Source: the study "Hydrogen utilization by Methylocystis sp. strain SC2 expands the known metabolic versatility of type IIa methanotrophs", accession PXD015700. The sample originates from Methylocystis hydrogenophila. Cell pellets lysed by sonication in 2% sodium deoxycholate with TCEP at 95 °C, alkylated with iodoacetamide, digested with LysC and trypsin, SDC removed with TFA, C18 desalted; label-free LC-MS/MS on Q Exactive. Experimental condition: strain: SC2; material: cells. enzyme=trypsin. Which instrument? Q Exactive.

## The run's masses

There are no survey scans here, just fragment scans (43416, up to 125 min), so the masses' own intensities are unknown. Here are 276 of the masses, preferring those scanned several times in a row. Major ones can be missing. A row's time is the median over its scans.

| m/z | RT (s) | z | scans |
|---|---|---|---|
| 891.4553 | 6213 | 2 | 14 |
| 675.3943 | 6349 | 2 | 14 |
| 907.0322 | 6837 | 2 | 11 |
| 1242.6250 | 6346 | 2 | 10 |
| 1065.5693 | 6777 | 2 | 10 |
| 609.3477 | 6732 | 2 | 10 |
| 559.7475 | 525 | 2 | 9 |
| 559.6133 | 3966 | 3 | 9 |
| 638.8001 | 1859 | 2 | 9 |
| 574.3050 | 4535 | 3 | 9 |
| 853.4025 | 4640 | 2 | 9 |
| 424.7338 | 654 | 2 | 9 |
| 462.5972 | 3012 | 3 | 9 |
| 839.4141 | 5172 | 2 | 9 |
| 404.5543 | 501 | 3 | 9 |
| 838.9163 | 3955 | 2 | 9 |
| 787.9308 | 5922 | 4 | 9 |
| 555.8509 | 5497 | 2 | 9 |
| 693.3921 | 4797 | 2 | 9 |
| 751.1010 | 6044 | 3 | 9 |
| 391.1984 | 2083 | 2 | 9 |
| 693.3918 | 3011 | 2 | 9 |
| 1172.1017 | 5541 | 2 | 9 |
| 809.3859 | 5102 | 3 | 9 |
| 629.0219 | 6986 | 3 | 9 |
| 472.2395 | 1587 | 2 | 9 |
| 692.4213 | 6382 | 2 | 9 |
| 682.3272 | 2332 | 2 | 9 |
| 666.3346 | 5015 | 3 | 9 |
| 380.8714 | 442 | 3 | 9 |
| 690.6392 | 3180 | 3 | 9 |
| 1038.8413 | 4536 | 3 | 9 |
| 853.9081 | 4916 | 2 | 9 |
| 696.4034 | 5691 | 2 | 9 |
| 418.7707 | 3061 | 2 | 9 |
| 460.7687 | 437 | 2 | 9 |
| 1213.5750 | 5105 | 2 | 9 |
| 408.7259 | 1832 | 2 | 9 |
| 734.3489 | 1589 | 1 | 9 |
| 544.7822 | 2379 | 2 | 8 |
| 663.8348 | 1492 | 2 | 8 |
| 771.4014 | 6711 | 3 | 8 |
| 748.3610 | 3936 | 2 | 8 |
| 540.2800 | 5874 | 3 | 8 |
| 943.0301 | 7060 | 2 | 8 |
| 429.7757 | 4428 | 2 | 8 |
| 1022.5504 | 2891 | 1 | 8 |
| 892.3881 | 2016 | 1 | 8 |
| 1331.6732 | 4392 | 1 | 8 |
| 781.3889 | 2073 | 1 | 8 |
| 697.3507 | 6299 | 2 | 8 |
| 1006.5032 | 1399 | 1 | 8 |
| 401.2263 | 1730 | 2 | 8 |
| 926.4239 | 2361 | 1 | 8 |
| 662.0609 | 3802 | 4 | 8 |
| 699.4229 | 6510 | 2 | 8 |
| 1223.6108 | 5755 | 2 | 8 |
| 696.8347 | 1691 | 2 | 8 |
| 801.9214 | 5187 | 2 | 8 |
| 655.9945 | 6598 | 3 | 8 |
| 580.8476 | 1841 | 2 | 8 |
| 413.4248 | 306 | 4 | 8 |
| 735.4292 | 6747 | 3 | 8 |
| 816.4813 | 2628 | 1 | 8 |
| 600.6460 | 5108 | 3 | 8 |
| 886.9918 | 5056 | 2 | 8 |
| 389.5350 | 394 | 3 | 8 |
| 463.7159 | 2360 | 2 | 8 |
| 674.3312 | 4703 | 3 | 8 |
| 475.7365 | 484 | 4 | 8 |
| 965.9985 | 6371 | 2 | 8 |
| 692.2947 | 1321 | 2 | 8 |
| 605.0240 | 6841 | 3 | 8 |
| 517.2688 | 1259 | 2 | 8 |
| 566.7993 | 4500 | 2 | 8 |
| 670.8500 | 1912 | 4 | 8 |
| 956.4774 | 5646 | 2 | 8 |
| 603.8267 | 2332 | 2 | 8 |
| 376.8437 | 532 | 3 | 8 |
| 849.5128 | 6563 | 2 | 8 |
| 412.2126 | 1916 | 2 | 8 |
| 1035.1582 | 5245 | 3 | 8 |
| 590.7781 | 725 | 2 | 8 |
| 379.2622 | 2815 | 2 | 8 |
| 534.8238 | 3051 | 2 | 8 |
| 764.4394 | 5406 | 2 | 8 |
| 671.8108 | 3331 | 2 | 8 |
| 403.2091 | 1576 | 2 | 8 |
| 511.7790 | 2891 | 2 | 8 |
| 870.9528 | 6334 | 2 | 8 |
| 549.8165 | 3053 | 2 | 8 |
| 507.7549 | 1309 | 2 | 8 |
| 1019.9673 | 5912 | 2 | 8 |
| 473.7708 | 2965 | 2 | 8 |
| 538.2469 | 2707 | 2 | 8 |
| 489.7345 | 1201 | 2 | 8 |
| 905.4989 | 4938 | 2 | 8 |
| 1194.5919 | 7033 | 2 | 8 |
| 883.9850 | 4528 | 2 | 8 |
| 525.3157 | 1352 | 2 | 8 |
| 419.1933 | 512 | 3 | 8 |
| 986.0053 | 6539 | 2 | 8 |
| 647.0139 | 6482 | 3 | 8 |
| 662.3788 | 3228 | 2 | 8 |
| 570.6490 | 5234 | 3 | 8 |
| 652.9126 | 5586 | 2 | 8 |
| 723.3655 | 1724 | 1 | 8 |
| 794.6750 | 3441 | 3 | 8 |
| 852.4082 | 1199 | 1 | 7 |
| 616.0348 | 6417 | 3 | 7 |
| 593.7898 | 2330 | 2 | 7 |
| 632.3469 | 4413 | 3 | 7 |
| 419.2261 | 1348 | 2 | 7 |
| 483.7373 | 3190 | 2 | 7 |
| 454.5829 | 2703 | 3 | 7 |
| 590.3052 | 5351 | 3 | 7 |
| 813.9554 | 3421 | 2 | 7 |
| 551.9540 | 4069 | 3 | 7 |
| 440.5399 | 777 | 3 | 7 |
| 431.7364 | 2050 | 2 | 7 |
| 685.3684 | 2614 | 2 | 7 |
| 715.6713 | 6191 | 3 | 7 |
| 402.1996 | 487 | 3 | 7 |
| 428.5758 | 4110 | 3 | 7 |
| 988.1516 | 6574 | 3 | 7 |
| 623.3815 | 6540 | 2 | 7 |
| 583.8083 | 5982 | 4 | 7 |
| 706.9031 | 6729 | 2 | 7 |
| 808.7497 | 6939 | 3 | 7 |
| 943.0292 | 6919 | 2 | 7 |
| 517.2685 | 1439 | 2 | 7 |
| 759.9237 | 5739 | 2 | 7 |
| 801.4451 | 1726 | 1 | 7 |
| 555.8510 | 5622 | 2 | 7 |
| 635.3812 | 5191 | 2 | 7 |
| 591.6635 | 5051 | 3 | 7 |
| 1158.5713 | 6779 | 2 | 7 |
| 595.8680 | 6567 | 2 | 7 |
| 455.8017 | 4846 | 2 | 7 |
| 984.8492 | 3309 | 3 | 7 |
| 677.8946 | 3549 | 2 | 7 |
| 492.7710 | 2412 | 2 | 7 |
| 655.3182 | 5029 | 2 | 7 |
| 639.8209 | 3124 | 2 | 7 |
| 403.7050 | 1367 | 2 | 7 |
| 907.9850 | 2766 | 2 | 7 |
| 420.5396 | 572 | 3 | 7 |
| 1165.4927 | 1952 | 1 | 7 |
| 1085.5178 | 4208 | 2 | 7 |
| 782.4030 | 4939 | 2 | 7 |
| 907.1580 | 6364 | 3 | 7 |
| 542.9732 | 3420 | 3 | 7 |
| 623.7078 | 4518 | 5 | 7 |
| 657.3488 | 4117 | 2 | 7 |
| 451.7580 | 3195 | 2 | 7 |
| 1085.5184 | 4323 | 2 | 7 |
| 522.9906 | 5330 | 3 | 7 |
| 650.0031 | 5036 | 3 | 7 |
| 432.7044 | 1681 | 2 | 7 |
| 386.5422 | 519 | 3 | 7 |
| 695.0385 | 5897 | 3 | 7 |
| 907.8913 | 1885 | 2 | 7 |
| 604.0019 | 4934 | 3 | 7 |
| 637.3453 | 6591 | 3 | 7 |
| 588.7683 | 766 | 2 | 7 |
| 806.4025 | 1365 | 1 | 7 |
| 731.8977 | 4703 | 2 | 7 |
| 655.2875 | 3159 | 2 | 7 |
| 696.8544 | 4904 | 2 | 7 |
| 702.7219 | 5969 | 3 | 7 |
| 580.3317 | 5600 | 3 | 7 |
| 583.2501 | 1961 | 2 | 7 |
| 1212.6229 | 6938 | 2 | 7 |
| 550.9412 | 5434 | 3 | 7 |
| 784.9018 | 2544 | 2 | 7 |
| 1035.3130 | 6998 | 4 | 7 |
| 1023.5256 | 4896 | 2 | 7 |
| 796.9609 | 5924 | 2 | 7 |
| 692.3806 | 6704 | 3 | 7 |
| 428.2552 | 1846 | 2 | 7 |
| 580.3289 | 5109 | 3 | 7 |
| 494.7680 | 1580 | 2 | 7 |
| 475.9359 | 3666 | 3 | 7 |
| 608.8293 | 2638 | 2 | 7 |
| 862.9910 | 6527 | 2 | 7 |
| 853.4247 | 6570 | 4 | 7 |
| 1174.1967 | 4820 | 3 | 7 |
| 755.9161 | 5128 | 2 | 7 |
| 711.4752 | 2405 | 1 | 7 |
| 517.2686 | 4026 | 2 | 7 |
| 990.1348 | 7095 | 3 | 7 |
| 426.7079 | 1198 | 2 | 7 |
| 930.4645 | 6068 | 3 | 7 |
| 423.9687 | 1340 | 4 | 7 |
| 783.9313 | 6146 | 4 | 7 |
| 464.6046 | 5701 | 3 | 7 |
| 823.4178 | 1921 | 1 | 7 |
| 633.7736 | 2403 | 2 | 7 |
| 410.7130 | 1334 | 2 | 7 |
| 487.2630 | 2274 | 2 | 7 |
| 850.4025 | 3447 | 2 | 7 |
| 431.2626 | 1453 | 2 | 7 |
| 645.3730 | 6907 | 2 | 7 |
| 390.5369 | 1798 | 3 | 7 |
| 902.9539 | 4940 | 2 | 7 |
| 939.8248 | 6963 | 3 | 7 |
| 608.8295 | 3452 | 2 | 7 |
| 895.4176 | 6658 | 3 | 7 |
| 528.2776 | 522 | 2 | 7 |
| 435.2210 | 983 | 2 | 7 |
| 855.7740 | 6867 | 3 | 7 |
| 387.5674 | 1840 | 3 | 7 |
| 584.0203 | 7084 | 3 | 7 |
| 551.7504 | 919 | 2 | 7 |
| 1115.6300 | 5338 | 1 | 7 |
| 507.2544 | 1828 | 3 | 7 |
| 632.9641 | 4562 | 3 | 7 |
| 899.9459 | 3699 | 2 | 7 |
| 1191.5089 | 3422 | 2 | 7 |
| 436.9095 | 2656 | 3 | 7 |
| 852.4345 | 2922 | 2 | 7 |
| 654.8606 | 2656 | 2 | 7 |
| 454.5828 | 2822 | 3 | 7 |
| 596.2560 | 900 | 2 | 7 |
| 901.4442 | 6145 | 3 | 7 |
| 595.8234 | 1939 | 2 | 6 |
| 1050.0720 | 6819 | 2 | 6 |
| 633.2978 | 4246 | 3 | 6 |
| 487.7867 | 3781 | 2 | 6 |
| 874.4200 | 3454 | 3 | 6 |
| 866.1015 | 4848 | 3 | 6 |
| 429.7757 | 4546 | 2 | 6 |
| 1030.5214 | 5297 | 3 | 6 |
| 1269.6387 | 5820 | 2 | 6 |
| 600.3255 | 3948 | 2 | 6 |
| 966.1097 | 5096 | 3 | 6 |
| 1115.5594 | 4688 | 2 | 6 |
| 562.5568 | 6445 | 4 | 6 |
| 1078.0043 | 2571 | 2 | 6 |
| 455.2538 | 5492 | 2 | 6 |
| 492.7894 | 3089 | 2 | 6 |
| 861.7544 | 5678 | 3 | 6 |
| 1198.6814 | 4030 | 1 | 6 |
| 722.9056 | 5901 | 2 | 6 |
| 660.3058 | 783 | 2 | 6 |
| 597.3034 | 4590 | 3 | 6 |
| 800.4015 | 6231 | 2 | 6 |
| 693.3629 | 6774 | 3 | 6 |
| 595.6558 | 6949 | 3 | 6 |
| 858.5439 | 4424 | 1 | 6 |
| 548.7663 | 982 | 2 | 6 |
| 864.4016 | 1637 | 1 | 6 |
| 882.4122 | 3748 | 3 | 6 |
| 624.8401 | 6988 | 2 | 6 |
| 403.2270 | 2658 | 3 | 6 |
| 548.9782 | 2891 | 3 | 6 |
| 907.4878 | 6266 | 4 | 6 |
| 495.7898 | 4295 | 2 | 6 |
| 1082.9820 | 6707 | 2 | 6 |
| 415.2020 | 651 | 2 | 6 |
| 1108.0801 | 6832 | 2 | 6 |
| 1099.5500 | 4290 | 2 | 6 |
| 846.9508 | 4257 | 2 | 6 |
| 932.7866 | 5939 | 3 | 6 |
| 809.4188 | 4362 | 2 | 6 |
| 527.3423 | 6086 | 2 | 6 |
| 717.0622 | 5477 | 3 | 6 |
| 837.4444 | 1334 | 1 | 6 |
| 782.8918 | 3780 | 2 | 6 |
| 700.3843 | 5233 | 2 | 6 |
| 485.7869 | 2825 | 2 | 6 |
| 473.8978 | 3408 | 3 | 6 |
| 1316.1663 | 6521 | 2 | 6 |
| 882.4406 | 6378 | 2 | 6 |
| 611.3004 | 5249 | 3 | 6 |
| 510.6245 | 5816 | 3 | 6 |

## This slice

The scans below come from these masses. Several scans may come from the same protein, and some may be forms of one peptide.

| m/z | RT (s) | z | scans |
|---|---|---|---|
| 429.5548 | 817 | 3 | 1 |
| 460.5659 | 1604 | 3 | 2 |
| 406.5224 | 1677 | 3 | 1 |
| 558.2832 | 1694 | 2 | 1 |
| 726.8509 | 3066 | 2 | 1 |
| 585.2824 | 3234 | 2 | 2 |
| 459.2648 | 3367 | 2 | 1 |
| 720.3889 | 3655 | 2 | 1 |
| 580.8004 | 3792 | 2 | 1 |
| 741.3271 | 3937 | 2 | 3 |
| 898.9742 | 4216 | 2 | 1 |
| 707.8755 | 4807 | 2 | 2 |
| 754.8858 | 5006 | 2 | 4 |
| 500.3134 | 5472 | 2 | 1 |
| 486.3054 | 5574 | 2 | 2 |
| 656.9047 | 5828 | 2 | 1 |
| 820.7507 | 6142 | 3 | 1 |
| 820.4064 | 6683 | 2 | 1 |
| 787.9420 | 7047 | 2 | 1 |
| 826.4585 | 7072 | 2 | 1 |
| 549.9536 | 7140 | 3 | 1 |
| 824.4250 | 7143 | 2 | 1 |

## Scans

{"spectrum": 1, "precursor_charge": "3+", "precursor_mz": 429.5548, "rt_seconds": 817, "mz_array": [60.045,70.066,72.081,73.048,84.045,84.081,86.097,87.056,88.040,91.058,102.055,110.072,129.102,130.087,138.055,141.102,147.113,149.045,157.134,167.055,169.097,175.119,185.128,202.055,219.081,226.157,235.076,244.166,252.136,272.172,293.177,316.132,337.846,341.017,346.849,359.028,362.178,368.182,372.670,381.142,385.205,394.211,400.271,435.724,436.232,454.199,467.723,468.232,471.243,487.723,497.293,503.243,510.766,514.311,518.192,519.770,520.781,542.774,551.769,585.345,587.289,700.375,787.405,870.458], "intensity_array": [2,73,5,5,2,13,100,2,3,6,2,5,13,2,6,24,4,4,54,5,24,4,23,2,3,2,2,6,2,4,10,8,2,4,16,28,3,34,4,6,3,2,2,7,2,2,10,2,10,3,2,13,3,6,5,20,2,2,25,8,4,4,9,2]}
Shortlist:
1. LAPAM[Oxidation]SDANRPK - very high, 99%
Protein: Putative NADH dehydrogenase/NAD(P)H nitroreductase F7D13_00370 (F7D13_00370, A0ABX6EDK3, Methylocystis rosea)
Fragment assignments: 60.045 imm. S | 70.066 imm. P | 84.081 imm. K-NH3 | 86.097 imm. L/I | 87.056 imm. N | 88.040 imm. D | 129.102 y1-H2O+ | 130.087 y1-NH3+ | 141.102 int AP-CO | 147.113 y1+ | 157.134 a2+ | 169.097 int AP | 185.128 b2+ | 219.081 int AM[Oxidation] | 226.157 y2-H2O+ | 235.076 int M[Oxidation]S | 244.166 y2+ | 293.177 y5++ | 316.132 int PAM[Oxidation] | 368.182 y10+++ | 385.205 y7-H2O++ | 400.271 y3+ | 435.724 y8-CH4SO++ | 467.723 y8++ | 471.243 y9-CH4SO++ | 503.243 y9++ | 514.311 y4+ | 518.192 int PAM[Oxidation]SD | 519.770 y10-CH4SO++ | 551.769 y10++ | 585.345 y5+ | 587.289 b6+ | 700.375 y6+ | 787.405 y7+

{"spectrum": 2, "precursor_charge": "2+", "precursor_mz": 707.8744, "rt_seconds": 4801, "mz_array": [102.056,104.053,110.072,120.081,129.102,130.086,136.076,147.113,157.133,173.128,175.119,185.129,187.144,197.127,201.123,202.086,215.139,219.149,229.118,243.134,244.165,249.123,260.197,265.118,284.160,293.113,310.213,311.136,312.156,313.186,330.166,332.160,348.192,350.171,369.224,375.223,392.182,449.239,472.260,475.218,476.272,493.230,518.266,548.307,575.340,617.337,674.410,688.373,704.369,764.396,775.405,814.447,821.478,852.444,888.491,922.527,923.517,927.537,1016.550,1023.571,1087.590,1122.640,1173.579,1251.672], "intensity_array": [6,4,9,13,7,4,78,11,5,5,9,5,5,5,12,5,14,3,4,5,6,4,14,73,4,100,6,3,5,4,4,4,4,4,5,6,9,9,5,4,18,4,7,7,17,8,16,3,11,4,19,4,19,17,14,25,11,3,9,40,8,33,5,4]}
Shortlist: not identified

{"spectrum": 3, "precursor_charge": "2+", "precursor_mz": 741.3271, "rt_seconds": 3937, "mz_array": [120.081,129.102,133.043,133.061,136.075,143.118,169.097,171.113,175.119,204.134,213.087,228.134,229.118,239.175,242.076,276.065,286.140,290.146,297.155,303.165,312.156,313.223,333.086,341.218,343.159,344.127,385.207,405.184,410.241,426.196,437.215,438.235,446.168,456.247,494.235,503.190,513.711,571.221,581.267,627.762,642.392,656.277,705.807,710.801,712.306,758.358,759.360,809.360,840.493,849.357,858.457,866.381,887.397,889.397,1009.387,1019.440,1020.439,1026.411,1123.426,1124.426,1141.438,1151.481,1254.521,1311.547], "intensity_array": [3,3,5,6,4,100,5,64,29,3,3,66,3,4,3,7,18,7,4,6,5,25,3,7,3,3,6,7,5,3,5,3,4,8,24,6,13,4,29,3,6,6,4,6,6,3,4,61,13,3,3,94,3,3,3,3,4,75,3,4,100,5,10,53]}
Shortlist:
1. AVGLDC[Carbamidomethyl]GPMSGFDR - very high, 99%
Protein: Putative NADH dehydrogenase/NAD(P)H nitroreductase F7D13_00370 (F7D13_00370, A0ABX6EDK3, Methylocystis rosea)
Fragment assignments: 120.081 imm. F | 133.043 imm. C(cam) | 143.118 a2+ | 171.113 b2+ | 175.119 y1+ | 228.134 b3+ | 229.118 int LD | 276.065 int DC[Carbamidomethyl] | 286.140 int GLD | 290.146 y2+ | 313.223 a4+ | 333.086 int DC[Carbamidomethyl]G | 341.218 b4+ | 385.207 int VGLD | 405.184 y7++ | 437.215 y3+ | 438.235 b5-H2O+ | 446.168 int GLDC[Carbamidomethyl] | 456.247 b5+ | 494.235 y4+ | 513.711 y9++ | 571.221 y10++ | 581.267 y5+ | 627.762 y11++ | 656.277 y12++ | 705.807 y13++ | 712.306 y6+ | 809.360 y7+ | 849.357 y8-NH3+ | 866.381 y8+ | 1009.387 y9-NH3+ | 1026.411 y9+ | 1123.426 y10-H2O+ | 1141.438 y10+ | 1254.521 y11+ | 1311.547 y12+

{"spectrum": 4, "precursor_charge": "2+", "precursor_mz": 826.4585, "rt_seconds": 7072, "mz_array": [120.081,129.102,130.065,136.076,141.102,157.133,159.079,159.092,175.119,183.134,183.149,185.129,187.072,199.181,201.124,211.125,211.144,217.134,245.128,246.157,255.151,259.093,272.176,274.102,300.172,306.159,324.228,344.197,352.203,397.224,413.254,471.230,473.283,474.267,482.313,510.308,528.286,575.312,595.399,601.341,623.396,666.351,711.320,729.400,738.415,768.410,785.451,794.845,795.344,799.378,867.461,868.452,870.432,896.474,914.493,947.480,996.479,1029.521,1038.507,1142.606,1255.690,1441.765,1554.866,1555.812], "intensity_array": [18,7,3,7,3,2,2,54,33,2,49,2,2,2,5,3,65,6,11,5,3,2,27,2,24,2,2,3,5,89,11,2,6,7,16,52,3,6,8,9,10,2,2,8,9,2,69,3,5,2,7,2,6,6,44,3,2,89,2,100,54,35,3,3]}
Shortlist:
1. PLWLLDEPLTALDR - very high, 99%
Protein: Cytochrome c biogenesis ATP-binding export protein CcmA (ccmA, A0A9W6LTC9, Methylocystis echinoides)
Fragment assignments: 157.133 int AL-CO | 159.092 imm. W | 175.119 y1+ | 183.149 a2+ | 185.129 int AL | 211.144 b2+ | 272.176 int LW-CO | 300.172 int LW | 397.224 b3+ | 413.254 int LWL | 474.267 y4+ | 482.313 a4+ | 510.308 b4+ | 528.286 int WLLD | 575.312 y5+ | 595.399 a5+ | 623.396 b5+ | 738.415 b6+ | 785.451 y7+ | 867.461 b7+ | 914.493 y8+ | 1029.521 y9+ | 1142.606 y10+ | 1255.690 y11+ | 1441.765 y12+ | 1554.866 y13+

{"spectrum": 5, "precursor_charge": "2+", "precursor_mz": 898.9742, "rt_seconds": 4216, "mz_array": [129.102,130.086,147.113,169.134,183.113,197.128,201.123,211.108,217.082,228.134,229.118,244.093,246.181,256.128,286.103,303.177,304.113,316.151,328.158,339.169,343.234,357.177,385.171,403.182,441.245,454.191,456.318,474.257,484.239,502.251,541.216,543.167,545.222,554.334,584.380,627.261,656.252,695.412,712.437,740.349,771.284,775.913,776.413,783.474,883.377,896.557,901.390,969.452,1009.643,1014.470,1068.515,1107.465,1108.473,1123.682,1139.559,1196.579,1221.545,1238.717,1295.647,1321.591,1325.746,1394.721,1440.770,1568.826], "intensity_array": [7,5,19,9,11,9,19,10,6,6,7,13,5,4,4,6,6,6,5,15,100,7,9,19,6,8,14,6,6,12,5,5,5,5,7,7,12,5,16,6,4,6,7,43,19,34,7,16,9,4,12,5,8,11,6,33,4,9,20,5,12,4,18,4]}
Shortlist:
1. EVQDSDNLLAQQIPVK - very high, 99%
Protein: RNA polymerase sigma factor (F7D13_08390, A0ABX6EJ65, Methylocystis rosea)
Fragment assignments: 129.102 y1-H2O+ | 130.086 y1-NH3+ | 147.113 y1+ | 169.134 int PV-CO | 197.128 int PV | 201.123 a2+ | 211.108 b2-H2O+ | 228.134 int VQ | 229.118 b2+ | 244.093 int QD | 246.181 y2+ | 339.169 b3-H2O+ | 343.234 y3+ | 357.177 b3+ | 441.245 int LAQQ | 454.191 b4-H2O+ | 456.318 y4+ | 584.380 y5+ | 656.252 b6-H2O+ | 695.412 y6-NH3+ | 712.437 y6+ | 771.284 b7-NH3+ | 775.913 y14-H2O++ | 776.413 y14-NH3++ | 783.474 y7+ | 883.377 b8-H2O+ | 896.557 y8+ | 901.390 b8+ | 1009.643 y9+ | 1014.470 b9+ | 1123.682 y10+ | 1238.717 y11+ | 1325.746 y12+ | 1440.770 y13+ | 1568.826 y14+
Probable co-eluting peptide: VSSEVVGAVTQIDDYSK [z=2] - 403.182 b4+ | 502.251 b5+ | 627.261 y5+ | 740.349 y6+ | 969.452 y8+ | 1068.515 y9+ | 1139.559 y10+ | 1196.579 y11+ | 1295.647 y12+ | 1394.721 y13+

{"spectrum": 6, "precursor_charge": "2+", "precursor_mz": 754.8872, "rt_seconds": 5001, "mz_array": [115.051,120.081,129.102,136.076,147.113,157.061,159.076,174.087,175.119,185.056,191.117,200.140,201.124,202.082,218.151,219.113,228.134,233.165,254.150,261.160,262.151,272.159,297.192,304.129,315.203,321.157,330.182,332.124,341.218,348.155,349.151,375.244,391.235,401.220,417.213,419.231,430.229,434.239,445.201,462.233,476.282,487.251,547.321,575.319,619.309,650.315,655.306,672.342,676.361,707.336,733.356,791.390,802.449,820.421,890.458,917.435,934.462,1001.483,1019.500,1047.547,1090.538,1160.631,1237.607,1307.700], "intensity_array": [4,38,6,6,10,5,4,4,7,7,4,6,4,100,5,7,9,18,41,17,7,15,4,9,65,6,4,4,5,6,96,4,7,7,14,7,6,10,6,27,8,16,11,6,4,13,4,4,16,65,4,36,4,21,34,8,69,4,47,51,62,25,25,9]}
Shortlist:
1. SNFLINIGYGDPAK - very high, 99%
Protein: a variant or close relative of Putative NADH dehydrogenase/NAD(P)H nitroreductase F7D13_00370 (F7D13_00370, A0ABX6EDK3, Methylocystis rosea)
Fragment assignments: 120.081 imm. F | 129.102 y1-H2O+ | 136.076 imm. Y | 147.113 y1+ | 174.087 a2+ | 185.056 b2-NH3+ | 200.140 y2-H2O+ | 201.124 y2-NH3+ | 202.082 b2+ | 218.151 y2+ | 228.134 int IN | 233.165 int FL-CO | 261.160 int FL | 297.192 y3-H2O+ | 315.203 y3+ | 321.157 a3+ | 332.124 b3-NH3+ | 341.218 int LIN | 349.151 b3+ | 430.229 y4+ | 434.239 a4+ | 462.233 b4+ | 487.251 y5+ | 547.321 a5+ | 575.319 b5+ | 650.315 y6+ | 672.342 b6-NH3+ | 707.336 y7+ | 802.449 b7+ | 820.421 y8+ | 917.435 y9-NH3+ | 934.462 y9+ | 1047.547 y10+ | 1160.631 y11+ | 1307.700 y12+

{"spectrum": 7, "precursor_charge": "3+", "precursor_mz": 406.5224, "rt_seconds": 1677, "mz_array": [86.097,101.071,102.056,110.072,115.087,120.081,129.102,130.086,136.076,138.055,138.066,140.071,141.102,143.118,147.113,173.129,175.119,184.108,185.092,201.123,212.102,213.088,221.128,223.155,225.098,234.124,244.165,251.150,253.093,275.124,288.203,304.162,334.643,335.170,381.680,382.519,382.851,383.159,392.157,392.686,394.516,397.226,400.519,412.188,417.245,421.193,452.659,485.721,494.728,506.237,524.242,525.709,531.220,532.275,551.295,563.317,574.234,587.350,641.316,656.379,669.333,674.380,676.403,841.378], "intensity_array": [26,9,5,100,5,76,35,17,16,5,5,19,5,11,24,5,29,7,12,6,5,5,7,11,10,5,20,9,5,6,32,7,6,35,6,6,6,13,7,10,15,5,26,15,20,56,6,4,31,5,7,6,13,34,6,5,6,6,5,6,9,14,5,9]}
Shortlist:
1. QTFGDHDLER - very high, 99%
Protein: Hpt domain-containing protein (F7D13_14800, A0ABX6EKE7, Methylocystis rosea)
Fragment assignments: 86.097 imm. L/I | 101.071 a1+ | 102.056 imm. E | 110.072 imm. H | 120.081 imm. F | 175.119 y1+ | 212.102 b2-H2O+ | 213.088 b2-NH3+ | 225.098 int DH-CO | 253.093 int DH | 304.162 y2+ | 334.643 b6-H2O++ | 335.170 y5++ | 392.157 b7-H2O++ | 392.686 y6++ | 400.519 precursor-H2O+++ | 412.188 y7-H2O++ | 417.245 y3+ | 421.193 y7++ | 485.721 y8-H2O++ | 494.728 y8++ | 531.220 b5-H2O+ | 532.275 y4+ | 669.333 y5+ | 841.378 y7+

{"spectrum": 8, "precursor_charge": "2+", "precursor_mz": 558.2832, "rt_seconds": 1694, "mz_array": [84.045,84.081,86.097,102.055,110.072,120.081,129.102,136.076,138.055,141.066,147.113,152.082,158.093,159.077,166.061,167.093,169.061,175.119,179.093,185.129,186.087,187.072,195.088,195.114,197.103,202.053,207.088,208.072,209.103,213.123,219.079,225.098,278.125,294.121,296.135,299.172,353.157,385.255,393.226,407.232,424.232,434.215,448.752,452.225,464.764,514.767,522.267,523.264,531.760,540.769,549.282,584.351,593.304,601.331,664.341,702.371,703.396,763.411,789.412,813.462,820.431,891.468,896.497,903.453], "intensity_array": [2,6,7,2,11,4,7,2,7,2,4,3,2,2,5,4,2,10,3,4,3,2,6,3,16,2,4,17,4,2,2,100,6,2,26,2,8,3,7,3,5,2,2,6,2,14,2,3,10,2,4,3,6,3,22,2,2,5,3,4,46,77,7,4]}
Shortlist:
1. SHAGVAAEAFR - very high, 99%
Protein: Aspartokinase (EHO51_06170, A0A3G8M4U2, Methylocystis rosea)
Fragment assignments: 84.045 imm. E-H2O | 102.055 imm. E | 110.072 imm. H | 120.081 imm. F | 158.093 y1-NH3+ | 175.119 y1+ | 197.103 a2+ | 207.088 b2-H2O+ | 209.103 int HA | 225.098 b2+ | 278.125 b3-H2O+ | 296.135 b3+ | 299.172 int AGVA | 353.157 b4+ | 393.226 y3+ | 424.232 a5+ | 434.215 b5-H2O+ | 452.225 b5+ | 514.767 y10++ | 522.267 y4+ | 523.264 b6+ | 549.282 precursor-H2O++ | 593.304 y5+ | 664.341 y6+ | 763.411 y7+ | 820.431 y8+ | 891.468 y9+

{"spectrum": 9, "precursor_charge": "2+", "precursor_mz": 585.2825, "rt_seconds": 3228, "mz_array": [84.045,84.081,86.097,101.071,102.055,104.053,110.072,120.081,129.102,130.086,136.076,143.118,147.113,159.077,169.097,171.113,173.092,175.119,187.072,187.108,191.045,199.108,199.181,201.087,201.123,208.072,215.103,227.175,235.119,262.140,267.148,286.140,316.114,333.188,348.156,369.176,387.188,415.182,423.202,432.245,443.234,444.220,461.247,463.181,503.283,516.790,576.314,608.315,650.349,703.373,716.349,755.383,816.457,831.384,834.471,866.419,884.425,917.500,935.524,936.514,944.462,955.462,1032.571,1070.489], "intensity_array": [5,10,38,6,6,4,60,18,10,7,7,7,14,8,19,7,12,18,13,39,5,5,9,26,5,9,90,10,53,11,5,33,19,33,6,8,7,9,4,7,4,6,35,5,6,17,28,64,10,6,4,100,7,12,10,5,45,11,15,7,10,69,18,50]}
Shortlist:
1. VDAEFFQGTR - very high, 99%
Protein: Putative NADH dehydrogenase/NAD(P)H nitroreductase F7D13_00370 (F7D13_00370, A0ABX6EDK3, Methylocystis rosea)
Fragment assignments: 84.045 imm. E-H2O | 101.071 imm. Q | 102.055 imm. E | 120.081 imm. F | 159.077 int GT | 173.092 int AE-CO | 175.119 y1+ | 187.072 int DA | 187.108 a2+ | 201.087 int AE | 215.103 b2+ | 286.140 b3+ | 316.114 int DAE | 333.188 y3+ | 348.156 int AEF | 387.188 a4+ | 415.182 b4+ | 423.202 int FFQ | 443.234 y4-H2O+ | 444.220 y4-NH3+ | 461.247 y4+ | 463.181 int DAEF | 608.315 y5+ | 755.383 y6+ | 866.419 y7-H2O+ | 884.425 y7+ | 955.462 y8+ | 1070.489 y9+
Probable co-eluting peptide: HPTAIFAGLDK [z=2] - 147.113 y1+ | 235.119 b2+ | 262.140 y2+ | 432.245 y4+ | 503.283 y5+ | 650.349 y6+ | 834.471 y8+ | 935.524 y9+ | 1032.571 y10+

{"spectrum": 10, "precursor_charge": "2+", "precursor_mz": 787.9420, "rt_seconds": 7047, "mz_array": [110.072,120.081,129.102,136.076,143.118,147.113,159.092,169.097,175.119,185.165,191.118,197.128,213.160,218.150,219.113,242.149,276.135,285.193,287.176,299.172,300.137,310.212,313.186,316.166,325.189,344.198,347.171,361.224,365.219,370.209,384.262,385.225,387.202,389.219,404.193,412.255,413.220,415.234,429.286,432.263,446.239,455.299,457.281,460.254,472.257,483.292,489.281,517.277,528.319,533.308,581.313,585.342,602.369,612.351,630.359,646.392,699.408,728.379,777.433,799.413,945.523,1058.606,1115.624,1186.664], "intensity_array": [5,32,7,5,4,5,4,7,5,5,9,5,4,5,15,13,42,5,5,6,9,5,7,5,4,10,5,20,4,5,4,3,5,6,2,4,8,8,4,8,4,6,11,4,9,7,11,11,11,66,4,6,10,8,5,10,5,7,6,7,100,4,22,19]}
Shortlist:
1. FAGLAGLPAMLPAFAK - very high, 99%
Protein: Alpha/beta hydrolase (F7D13_05845, A0ABX6EFL9, Methylocystis rosea)
Fragment assignments: 120.081 imm. F | 129.102 y1-H2O+ | 147.113 y1+ | 169.097 int PA | 191.118 a2+ | 218.150 y2+ | 219.113 b2+ | 242.149 int AGL | 276.135 b3+ | 299.172 int GLAG | 300.137 int PAM | 313.186 int AGLA | 316.166 int PAF | 361.224 a4+ | 365.219 y3+ | 387.202 int PAFA | 389.219 b4+ | 413.220 int LPAM | 432.263 a5+ | 460.254 b5+ | 489.281 a6+ | 517.277 b6+ | 533.308 y5+ | 581.313 int PAMLPA | 602.369 a7+ | 612.351 b7-H2O+ | 630.359 b7+ | 646.392 y6+ | 777.433 y7+ | 945.523 y9+ | 1058.606 y10+ | 1115.624 y11+ | 1186.664 y12+

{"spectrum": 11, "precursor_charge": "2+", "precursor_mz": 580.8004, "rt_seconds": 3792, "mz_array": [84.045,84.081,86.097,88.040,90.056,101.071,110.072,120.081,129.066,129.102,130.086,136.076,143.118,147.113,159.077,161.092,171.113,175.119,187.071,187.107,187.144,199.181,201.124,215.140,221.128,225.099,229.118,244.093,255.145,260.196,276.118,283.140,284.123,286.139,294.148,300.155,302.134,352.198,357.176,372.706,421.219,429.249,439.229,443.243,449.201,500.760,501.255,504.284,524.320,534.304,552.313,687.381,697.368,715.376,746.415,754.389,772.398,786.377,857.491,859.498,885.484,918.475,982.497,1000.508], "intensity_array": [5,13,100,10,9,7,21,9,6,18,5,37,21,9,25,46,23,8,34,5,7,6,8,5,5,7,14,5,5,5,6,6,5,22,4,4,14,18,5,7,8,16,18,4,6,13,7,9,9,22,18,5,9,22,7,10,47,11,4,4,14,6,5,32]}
Shortlist:
1. TLHSLYGLDAA - very high, 99%
Protein: Aspartokinase (EHO51_06170, A0A3G8M4U2, Methylocystis rosea)
Fragment assignments: 86.097 imm. L/I | 88.040 imm. D | 90.056 y1+ | 110.072 imm. H | 136.076 imm. Y | 143.118 int GL-CO | 159.077 int DA-CO | 161.092 y2+ | 171.113 int GL | 187.071 int DA | 187.144 a2+ | 201.124 int SL | 215.140 b2+ | 225.099 int HS | 229.118 int LD | 276.118 y3+ | 286.139 int GLD | 300.155 int LDA | 352.198 b3+ | 357.176 int GLDA | 421.219 b4-H2O+ | 439.229 b4+ | 443.243 b8++ | 449.201 int YGLD | 500.760 b9++ | 524.320 a5+ | 534.304 b5-H2O+ | 552.313 b5+ | 687.381 a6+ | 697.368 b6-H2O+ | 715.376 b6+ | 754.389 b7-H2O+ | 772.398 b7+ | 857.491 a8+ | 885.484 b8+ | 982.497 b9-H2O+ | 1000.508 b9+

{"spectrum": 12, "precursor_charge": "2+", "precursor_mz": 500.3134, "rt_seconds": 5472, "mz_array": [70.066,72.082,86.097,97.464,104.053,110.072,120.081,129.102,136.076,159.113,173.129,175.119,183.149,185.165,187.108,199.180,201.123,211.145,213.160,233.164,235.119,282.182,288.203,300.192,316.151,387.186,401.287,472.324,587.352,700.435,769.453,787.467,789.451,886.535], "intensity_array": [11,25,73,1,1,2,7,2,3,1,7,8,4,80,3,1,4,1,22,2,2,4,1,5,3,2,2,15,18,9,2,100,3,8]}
Shortlist:
1. IVSLDALLR - very high, 99%
Protein: Alpha/beta hydrolase (F7D13_05845, A0ABX6EFL9, Methylocystis rosea)
Fragment assignments: 72.082 imm. V | 86.097 imm. L/I | 159.113 int VS-CO | 173.129 int SL-CO | 175.119 y1+ | 185.165 a2+ | 187.108 int VS | 201.123 int SL | 213.160 b2+ | 282.182 b3-H2O+ | 288.203 y2+ | 300.192 b3+ | 316.151 int SLD | 387.186 int SLDA | 401.287 y3+ | 472.324 y4+ | 587.352 y5+ | 700.435 y6+ | 769.453 y7-H2O+ | 787.467 y7+ | 886.535 y8+

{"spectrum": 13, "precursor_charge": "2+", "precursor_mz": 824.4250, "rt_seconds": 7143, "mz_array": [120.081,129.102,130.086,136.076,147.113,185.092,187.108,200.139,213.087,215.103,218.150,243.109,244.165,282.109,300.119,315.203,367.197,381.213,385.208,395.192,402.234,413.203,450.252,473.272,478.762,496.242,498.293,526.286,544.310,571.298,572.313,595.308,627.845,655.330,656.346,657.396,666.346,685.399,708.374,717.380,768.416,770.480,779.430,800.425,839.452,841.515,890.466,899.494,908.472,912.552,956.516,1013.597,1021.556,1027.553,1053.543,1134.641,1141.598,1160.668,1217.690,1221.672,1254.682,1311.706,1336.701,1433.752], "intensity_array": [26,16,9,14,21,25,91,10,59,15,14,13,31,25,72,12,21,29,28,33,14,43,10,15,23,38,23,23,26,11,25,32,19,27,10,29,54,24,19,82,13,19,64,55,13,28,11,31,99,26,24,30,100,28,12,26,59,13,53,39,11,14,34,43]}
Shortlist:
1. DVPDSLLELAVDYAK - very high, 99%
Protein: Putative NADH dehydrogenase/NAD(P)H nitroreductase F7D13_00370 (F7D13_00370, A0ABX6EDK3, Methylocystis rosea)
Fragment assignments: 129.102 y1-H2O+ | 130.086 y1-NH3+ | 136.076 imm. Y | 147.113 y1+ | 185.092 int PD-CO | 187.108 a2+ | 200.139 y2-H2O+ | 213.087 int PD | 215.103 b2+ | 218.150 y2+ | 282.109 int PDS-H2O | 300.119 int PDS | 381.213 y3+ | 413.203 int PDSL | 496.242 y4+ | 526.286 int PDSLL | 595.308 y5+ | 655.330 int PDSLLE | 666.346 y6+ | 708.374 y13-H2O++ | 717.380 y13++ | 779.430 y7+ | 890.466 y8-H2O+ | 908.472 y8+ | 1021.556 y9+ | 1053.543 b10+ | 1134.641 y10+ | 1221.672 y11+ | 1336.701 y12+ | 1433.752 y13+

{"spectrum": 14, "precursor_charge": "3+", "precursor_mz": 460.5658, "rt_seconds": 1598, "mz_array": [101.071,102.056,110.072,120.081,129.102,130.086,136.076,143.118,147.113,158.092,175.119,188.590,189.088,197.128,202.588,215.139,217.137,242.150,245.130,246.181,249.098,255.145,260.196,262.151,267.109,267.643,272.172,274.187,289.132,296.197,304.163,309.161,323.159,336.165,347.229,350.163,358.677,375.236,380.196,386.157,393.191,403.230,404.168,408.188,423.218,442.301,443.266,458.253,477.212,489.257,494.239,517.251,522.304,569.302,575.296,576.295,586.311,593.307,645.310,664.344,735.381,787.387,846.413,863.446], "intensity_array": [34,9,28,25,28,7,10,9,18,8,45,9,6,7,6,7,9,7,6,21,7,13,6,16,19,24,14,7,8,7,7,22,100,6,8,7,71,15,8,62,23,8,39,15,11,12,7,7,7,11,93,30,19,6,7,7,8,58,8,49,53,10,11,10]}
Shortlist: no confident match

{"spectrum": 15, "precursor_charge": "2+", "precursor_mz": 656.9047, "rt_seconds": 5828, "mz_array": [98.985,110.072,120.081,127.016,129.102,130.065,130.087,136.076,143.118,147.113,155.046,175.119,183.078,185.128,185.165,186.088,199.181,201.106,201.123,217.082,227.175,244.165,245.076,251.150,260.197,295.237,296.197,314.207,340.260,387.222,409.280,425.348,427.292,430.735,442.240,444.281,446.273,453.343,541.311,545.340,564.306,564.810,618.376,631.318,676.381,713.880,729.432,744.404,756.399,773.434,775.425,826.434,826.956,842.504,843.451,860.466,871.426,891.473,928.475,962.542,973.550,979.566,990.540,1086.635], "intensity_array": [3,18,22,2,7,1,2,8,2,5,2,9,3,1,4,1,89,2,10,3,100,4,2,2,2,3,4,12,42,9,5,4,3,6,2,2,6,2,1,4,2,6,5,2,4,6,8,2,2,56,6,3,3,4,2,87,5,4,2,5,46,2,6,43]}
Shortlist:
1. LILISPMVGITR - very high, 99%
Protein: Alpha/beta hydrolase (F7D13_05845, A0ABX6EFL9, Methylocystis rosea)
Fragment assignments: 175.119 y1+ | 199.181 a2+ | 201.123 int IS | 227.175 b2+ | 296.197 int LIS-H2O | 314.207 int LIS | 340.260 b3+ | 387.222 y7++ | 425.348 a4+ | 427.292 int ILIS | 430.735 y8++ | 446.273 y4+ | 453.343 b4+ | 545.340 y5+ | 676.381 y6+ | 773.434 y7+ | 860.466 y8+ | 973.550 y9+ | 1086.635 y10+

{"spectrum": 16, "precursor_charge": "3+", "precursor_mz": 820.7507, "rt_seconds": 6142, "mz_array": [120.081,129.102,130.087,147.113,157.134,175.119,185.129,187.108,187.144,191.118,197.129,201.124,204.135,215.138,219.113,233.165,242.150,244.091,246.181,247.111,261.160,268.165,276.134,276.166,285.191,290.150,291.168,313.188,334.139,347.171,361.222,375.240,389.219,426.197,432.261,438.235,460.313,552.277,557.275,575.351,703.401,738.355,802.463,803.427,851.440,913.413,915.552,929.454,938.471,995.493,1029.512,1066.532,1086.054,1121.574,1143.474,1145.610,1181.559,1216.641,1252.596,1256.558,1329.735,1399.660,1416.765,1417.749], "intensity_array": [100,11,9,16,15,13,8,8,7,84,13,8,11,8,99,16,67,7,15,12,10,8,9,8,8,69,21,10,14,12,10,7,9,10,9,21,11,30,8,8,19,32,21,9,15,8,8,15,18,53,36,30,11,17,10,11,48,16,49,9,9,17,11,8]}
Shortlist:
1. AFAISLC[Carbamidomethyl]GSHSLADDLVQDTLVK - very high, 99%
Protein: RNA polymerase sigma factor (F7D13_08390, A0ABX6EJ65, Methylocystis rosea)
Fragment assignments: 120.081 imm. F | 129.102 y1-H2O+ | 130.087 y1-NH3+ | 147.113 y1+ | 157.134 int AI-CO | 185.129 int AI | 187.144 int TL-CO | 191.118 a2+ | 197.129 int TL-H2O | 201.124 int IS | 215.138 int TL | 219.113 b2+ | 244.091 int QD | 246.181 y2+ | 290.150 b3+ | 460.313 y4+ | 703.401 y6+ | 802.463 y7+ | 915.552 y8+ | 929.454 y17++ | 1029.512 y19++ | 1086.054 y20++ | 1121.574 y21++ | 1145.610 y10+ | 1216.641 y11+ | 1329.735 y12+ | 1416.765 y13+

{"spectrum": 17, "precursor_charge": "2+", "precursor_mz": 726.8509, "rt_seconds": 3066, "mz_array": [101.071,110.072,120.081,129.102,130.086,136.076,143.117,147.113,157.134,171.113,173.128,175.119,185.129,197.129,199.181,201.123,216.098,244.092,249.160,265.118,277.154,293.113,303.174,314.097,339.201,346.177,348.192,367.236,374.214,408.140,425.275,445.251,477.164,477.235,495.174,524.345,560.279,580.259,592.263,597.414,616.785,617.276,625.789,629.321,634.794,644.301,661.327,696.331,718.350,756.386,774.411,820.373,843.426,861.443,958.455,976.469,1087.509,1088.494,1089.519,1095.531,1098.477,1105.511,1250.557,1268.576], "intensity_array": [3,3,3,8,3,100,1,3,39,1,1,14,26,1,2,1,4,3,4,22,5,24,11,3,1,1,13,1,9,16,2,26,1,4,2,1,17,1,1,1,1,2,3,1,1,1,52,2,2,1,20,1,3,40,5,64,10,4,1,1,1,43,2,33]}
Shortlist: not identified

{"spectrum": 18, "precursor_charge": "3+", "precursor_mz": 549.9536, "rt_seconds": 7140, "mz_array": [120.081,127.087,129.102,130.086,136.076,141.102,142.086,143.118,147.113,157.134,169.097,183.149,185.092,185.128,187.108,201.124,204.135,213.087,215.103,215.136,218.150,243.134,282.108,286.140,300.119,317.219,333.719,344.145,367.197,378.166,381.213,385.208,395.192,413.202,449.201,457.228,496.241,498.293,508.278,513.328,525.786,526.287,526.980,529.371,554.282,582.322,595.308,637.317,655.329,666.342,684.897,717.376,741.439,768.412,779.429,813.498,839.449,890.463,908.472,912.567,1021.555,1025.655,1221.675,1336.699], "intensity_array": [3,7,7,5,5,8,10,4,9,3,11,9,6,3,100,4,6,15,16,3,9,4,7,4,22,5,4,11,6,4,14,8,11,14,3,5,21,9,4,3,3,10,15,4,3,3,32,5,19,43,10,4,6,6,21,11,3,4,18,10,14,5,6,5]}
The same neutral mass as scan 13, in a different charge state and at about the same time. Shared peaks include scan 13's y5+, y6+, y7+, y8+, y9+, y11+, y12+ and y13++.
Shortlist:
1. DVPDSLLELAVDYAK - very high, 99%
Protein: Putative NADH dehydrogenase/NAD(P)H nitroreductase F7D13_00370 (F7D13_00370, A0ABX6EDK3, Methylocystis rosea)
Fragment assignments: 129.102 y1-H2O+ | 130.086 y1-NH3+ | 136.076 imm. Y | 147.113 y1+ | 157.134 int LA-CO | 185.092 int PD-CO | 185.128 int LA | 187.108 a2+ | 201.124 y2-NH3+ | 213.087 int PD | 215.103 b2+ | 218.150 y2+ | 243.134 int LE | 282.108 int PDS-H2O | 286.140 int AVD | 300.119 int PDS | 378.166 int VDY | 381.213 y3+ | 413.202 int PDSL | 449.201 int AVDY | 496.241 y4+ | 526.287 int PDSLL | 595.308 y5+ | 655.329 int PDSLLE | 666.342 y6+ | 717.376 y13++ | 779.429 y7+ | 890.463 y8-H2O+ | 908.472 y8+ | 1021.555 y9+ | 1221.675 y11+ | 1336.699 y12+
Probable co-eluting peptide: APIDDLLVFHLVLGK [z=3] - 169.097 b2+ | 204.135 y2+ | 317.219 y3+ | 529.371 y5+ | 813.498 y7+ | 912.567 y8+ | 1025.655 y9+

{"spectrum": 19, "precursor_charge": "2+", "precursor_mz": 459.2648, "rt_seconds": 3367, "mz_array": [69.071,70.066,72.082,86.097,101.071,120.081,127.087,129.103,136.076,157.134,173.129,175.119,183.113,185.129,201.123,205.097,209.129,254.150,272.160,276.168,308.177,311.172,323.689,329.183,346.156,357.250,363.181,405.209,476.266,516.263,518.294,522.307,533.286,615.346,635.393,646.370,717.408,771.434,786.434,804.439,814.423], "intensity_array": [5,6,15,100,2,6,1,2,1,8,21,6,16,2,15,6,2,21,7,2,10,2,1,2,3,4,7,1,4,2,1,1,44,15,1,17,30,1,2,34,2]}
Shortlist:
1. ISAIGIGMR - very high, 99%
Protein: Aspartokinase (EHO51_06170, A0A3G8M4U2, Methylocystis rosea)
Fragment assignments: 86.097 imm. L/I | 157.134 int AI-CO | 173.129 a2+ | 175.119 y1+ | 183.113 b2-H2O+ | 185.129 int AI | 201.123 b2+ | 254.150 b3-H2O+ | 272.160 b3+ | 323.689 y6++ | 329.183 int SAIG | 346.156 y3-NH3+ | 363.181 y3+ | 476.266 y4+ | 516.263 y5-NH3+ | 533.286 y5+ | 646.370 y6+ | 717.408 y7+ | 786.434 y8-H2O+ | 804.439 y8+

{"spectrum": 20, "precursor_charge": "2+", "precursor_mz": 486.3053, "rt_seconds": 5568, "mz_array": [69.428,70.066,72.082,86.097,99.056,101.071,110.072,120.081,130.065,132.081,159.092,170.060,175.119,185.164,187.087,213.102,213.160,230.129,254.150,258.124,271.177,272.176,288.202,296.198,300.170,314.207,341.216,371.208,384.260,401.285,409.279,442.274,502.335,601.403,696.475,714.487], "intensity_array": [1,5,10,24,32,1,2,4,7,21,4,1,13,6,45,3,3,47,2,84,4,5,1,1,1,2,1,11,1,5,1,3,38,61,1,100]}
Shortlist:
1. AWLVTILR - very high, 99%
Protein: RNA polymerase sigma factor (F7D13_08390, A0ABX6EJ65, Methylocystis rosea)
Fragment assignments: 72.082 imm. V | 86.097 imm. L/I | 159.092 imm. W | 175.119 y1+ | 185.164 int LV-CO | 213.160 int LV | 230.129 a2+ | 258.124 b2+ | 271.177 y2-NH3+ | 272.176 int WL-CO | 288.202 y2+ | 296.198 int LVT-H2O | 300.170 int WL | 314.207 int LVT | 371.208 b3+ | 384.260 y3-NH3+ | 401.285 y3+ | 442.274 y7-NH3++ | 502.335 y4+ | 601.403 y5+ | 696.475 y6-H2O+ | 714.487 y6+

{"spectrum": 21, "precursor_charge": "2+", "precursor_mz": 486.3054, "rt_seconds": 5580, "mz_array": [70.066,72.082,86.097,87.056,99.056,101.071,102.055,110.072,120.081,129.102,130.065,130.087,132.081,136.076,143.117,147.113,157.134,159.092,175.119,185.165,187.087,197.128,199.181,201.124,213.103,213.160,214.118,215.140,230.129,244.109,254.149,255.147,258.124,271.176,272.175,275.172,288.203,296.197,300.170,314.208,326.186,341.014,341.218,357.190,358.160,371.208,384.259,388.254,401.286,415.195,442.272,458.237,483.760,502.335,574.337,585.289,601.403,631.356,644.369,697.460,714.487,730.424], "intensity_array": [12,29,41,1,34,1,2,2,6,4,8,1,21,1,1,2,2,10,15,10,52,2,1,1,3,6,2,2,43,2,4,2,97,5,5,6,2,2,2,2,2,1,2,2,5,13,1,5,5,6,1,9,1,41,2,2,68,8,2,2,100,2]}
Same precursor as scan 20 and at about the same time. Shared peaks include that scan's b2+, b3+, y1+, y2+, y3+, y4+, y5+ and y6+.
Shortlist:
1. AWLVTILR - very high, 99%
Protein: RNA polymerase sigma factor (F7D13_08390, A0ABX6EJ65, Methylocystis rosea)
Fragment assignments: 72.082 imm. V | 86.097 imm. L/I | 159.092 imm. W | 175.119 y1+ | 185.165 int LV-CO | 197.128 int TI-H2O | 201.124 int VT | 213.160 int LV | 215.140 int TI | 230.129 a2+ | 258.124 b2+ | 271.176 y2-NH3+ | 272.175 int WL-CO | 288.203 y2+ | 296.197 int LVT-H2O | 300.170 int WL | 314.208 int LVT | 371.208 b3+ | 384.259 y3-NH3+ | 401.286 y3+ | 442.272 y7-NH3++ | 502.335 y4+ | 601.403 y5+ | 697.460 y6-NH3+ | 714.487 y6+
Probable co-eluting peptide: IDEINAAVGWLAGK [z=3] - 147.113 y1+ | 275.172 y3+ | 358.160 b3+ | 388.254 y4+ | 574.337 y5+ | 585.289 b5+ | 631.356 y6+ | 730.424 y7+

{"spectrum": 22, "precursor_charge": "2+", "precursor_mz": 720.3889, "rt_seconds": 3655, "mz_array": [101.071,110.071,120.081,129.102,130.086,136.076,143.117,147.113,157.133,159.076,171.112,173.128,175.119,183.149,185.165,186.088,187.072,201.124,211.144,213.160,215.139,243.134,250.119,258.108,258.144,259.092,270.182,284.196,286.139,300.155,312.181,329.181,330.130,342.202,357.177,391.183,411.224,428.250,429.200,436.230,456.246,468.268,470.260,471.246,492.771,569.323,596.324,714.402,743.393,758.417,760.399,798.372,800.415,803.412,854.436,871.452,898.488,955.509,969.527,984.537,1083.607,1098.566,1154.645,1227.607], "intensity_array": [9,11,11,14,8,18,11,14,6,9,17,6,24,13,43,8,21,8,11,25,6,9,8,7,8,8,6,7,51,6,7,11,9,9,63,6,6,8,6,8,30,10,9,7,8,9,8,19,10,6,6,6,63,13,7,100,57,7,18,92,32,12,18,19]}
Shortlist:
1. GEVAVIAGFQGVHR - very high, 99%
Protein: Aspartokinase (EHO51_06170, A0A3G8M4U2, Methylocystis rosea)
Fragment assignments: 101.071 imm. Q | 110.071 imm. H | 120.081 imm. F | 143.117 int VA-CO | 159.076 a2+ | 171.112 int VA | 175.119 y1+ | 186.088 int QG | 187.072 b2+ | 258.144 a3+ | 270.182 int VAV | 284.196 int AVI | 286.139 b3+ | 300.155 int EVA | 312.181 y2+ | 329.181 a4+ | 357.177 b4+ | 428.250 a5+ | 436.230 y8++ | 456.246 b5+ | 468.268 y4+ | 492.771 y9++ | 569.323 b6+ | 596.324 y5+ | 743.393 y6+ | 800.415 y7+ | 871.452 y8+ | 984.537 y9+ | 1083.607 y10+ | 1154.645 y11+
Probable co-eluting peptide: VIEEAPSPLLDEK [z=2] - 147.113 y1+ | 213.160 b2+ | 342.202 b3+ | 391.183 y3+ | 471.246 b4+ | 714.402 y6+ | 898.488 y8+ | 969.527 y9+ | 1098.566 y10+ | 1227.607 y11+

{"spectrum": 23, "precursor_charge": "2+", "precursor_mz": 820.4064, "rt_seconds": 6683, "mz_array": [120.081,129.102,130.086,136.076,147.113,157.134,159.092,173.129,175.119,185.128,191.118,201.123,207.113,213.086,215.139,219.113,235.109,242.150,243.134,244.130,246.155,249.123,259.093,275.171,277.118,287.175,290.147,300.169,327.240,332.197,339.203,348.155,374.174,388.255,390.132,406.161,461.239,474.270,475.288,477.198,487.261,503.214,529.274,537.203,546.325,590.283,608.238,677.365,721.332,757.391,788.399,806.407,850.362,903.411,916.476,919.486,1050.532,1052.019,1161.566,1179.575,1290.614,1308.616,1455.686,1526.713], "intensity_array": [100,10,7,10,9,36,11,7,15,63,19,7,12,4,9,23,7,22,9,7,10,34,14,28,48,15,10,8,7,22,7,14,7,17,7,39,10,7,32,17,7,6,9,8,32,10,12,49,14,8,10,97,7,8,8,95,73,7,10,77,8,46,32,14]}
Shortlist:
1. IAFEEMLEMASLGAK - very high, 99%
Protein: Aspartokinase (EHO51_06170, A0A3G8M4U2, Methylocystis rosea)
Fragment assignments: 120.081 imm. F | 129.102 y1-H2O+ | 130.086 y1-NH3+ | 147.113 y1+ | 157.134 a2+ | 185.128 b2+ | 191.118 int AF-CO | 201.123 y2-NH3+ | 215.139 int LE-CO | 219.113 int AF | 242.150 int LGA | 243.134 int LE | 249.123 int FE-CO | 259.093 int EE | 275.171 y3+ | 277.118 int FE | 332.197 b3+ | 348.155 int AFE | 374.174 int EML | 388.255 y4+ | 390.132 int EEM | 406.161 int FEE | 461.239 b4+ | 475.288 y5+ | 477.198 int AFEE | 503.214 int EEML | 537.203 int FEEM | 546.325 y6+ | 590.283 b5+ | 677.365 y7+ | 788.399 y8-H2O+ | 806.407 y8+ | 919.486 y9+ | 1050.532 y10+ | 1161.566 y11-H2O+ | 1179.575 y11+ | 1290.614 y12-H2O+ | 1308.616 y12+ | 1455.686 y13+ | 1526.713 y14+

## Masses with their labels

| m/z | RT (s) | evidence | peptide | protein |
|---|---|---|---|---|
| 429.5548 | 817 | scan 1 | LAPAM[Oxidation]SDANRPK | Putative NADH dehydrogenase/NAD(P)H nitroreductase F7D13_00370 (A0ABX6EDK3) |
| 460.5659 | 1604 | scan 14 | unknown | - |
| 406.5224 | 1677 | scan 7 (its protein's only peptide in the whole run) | QTFGDHDLER | Hpt domain-containing protein (A0ABX6EKE7) (rests on one peptide) |
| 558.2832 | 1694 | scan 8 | SHAGVAAEAFR | Aspartokinase (A0A3G8M4U2) |
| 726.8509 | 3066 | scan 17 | unknown | - |
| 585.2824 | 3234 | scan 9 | VDAEFFQGTR | Putative NADH dehydrogenase/NAD(P)H nitroreductase F7D13_00370 (A0ABX6EDK3) |
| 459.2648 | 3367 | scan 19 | ISAIGIGMR | Aspartokinase (A0A3G8M4U2) |
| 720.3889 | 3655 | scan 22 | GEVAVIAGFQGVHR | Aspartokinase (A0A3G8M4U2) |
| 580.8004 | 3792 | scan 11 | TLHSLYGLDAA | Aspartokinase (A0A3G8M4U2) |
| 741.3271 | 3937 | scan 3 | AVGLDC[Carbamidomethyl]GPMSGFDR | Putative NADH dehydrogenase/NAD(P)H nitroreductase F7D13_00370 (A0ABX6EDK3) |
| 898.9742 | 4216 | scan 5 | EVQDSDNLLAQQIPVK | RNA polymerase sigma factor (A0ABX6EJ65) |
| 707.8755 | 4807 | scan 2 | unknown | - |
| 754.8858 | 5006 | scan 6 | SNFLINIGYGDPAK | a variant or close relative of Putative NADH dehydrogenase/NAD(P)H nitroreductase F7D13_00370 (A0ABX6EDK3) |
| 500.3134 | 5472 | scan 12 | IVSLDALLR | Alpha/beta hydrolase (A0ABX6EFL9) |
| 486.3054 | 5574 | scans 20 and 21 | AWLVTILR | RNA polymerase sigma factor (A0ABX6EJ65) |
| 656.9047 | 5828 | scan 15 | LILISPMVGITR | Alpha/beta hydrolase (A0ABX6EFL9) |
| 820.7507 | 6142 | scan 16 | AFAISLC[Carbamidomethyl]GSHSLADDLVQDTLVK | RNA polymerase sigma factor (A0ABX6EJ65) |
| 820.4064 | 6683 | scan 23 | IAFEEMLEMASLGAK | Aspartokinase (A0A3G8M4U2) |
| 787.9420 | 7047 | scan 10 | FAGLAGLPAMLPAFAK | Alpha/beta hydrolase (A0ABX6EFL9) |
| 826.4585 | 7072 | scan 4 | PLWLLDEPLTALDR | ccmA |
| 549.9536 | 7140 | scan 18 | DVPDSLLELAVDYAK | Putative NADH dehydrogenase/NAD(P)H nitroreductase F7D13_00370 (A0ABX6EDK3) |
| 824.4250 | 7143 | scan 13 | DVPDSLLELAVDYAK | Putative NADH dehydrogenase/NAD(P)H nitroreductase F7D13_00370 (A0ABX6EDK3) |

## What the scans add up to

- Scans 1, 3, 6, 9, 13 and 18: 5 peptides of Putative NADH dehydrogenase/NAD(P)H nitroreductase F7D13_00370 (F7D13_00370, A0ABX6EDK3, Methylocystis rosea) or of its close relatives.
- Scans 5, 16, 20 and 21: 3 peptides of RNA polymerase sigma factor (F7D13_08390, A0ABX6EJ65, Methylocystis rosea). These scans cover residues 19-41, 57-64 and 77-92 of its 184 residues.
- Scans 8, 11, 19, 22 and 23: 5 peptides of Aspartokinase (EHO51_06170, A0A3G8M4U2, Methylocystis rosea). These scans cover residues 128-141, 196-210, 347-366 and 400-410 of its 410 residues.
- Scans 10, 12 and 15: 3 peptides of Alpha/beta hydrolase (F7D13_05845, A0ABX6EFL9, Methylocystis rosea). These scans cover residues 225-236, 240-255 and 456-464 of its 534 residues.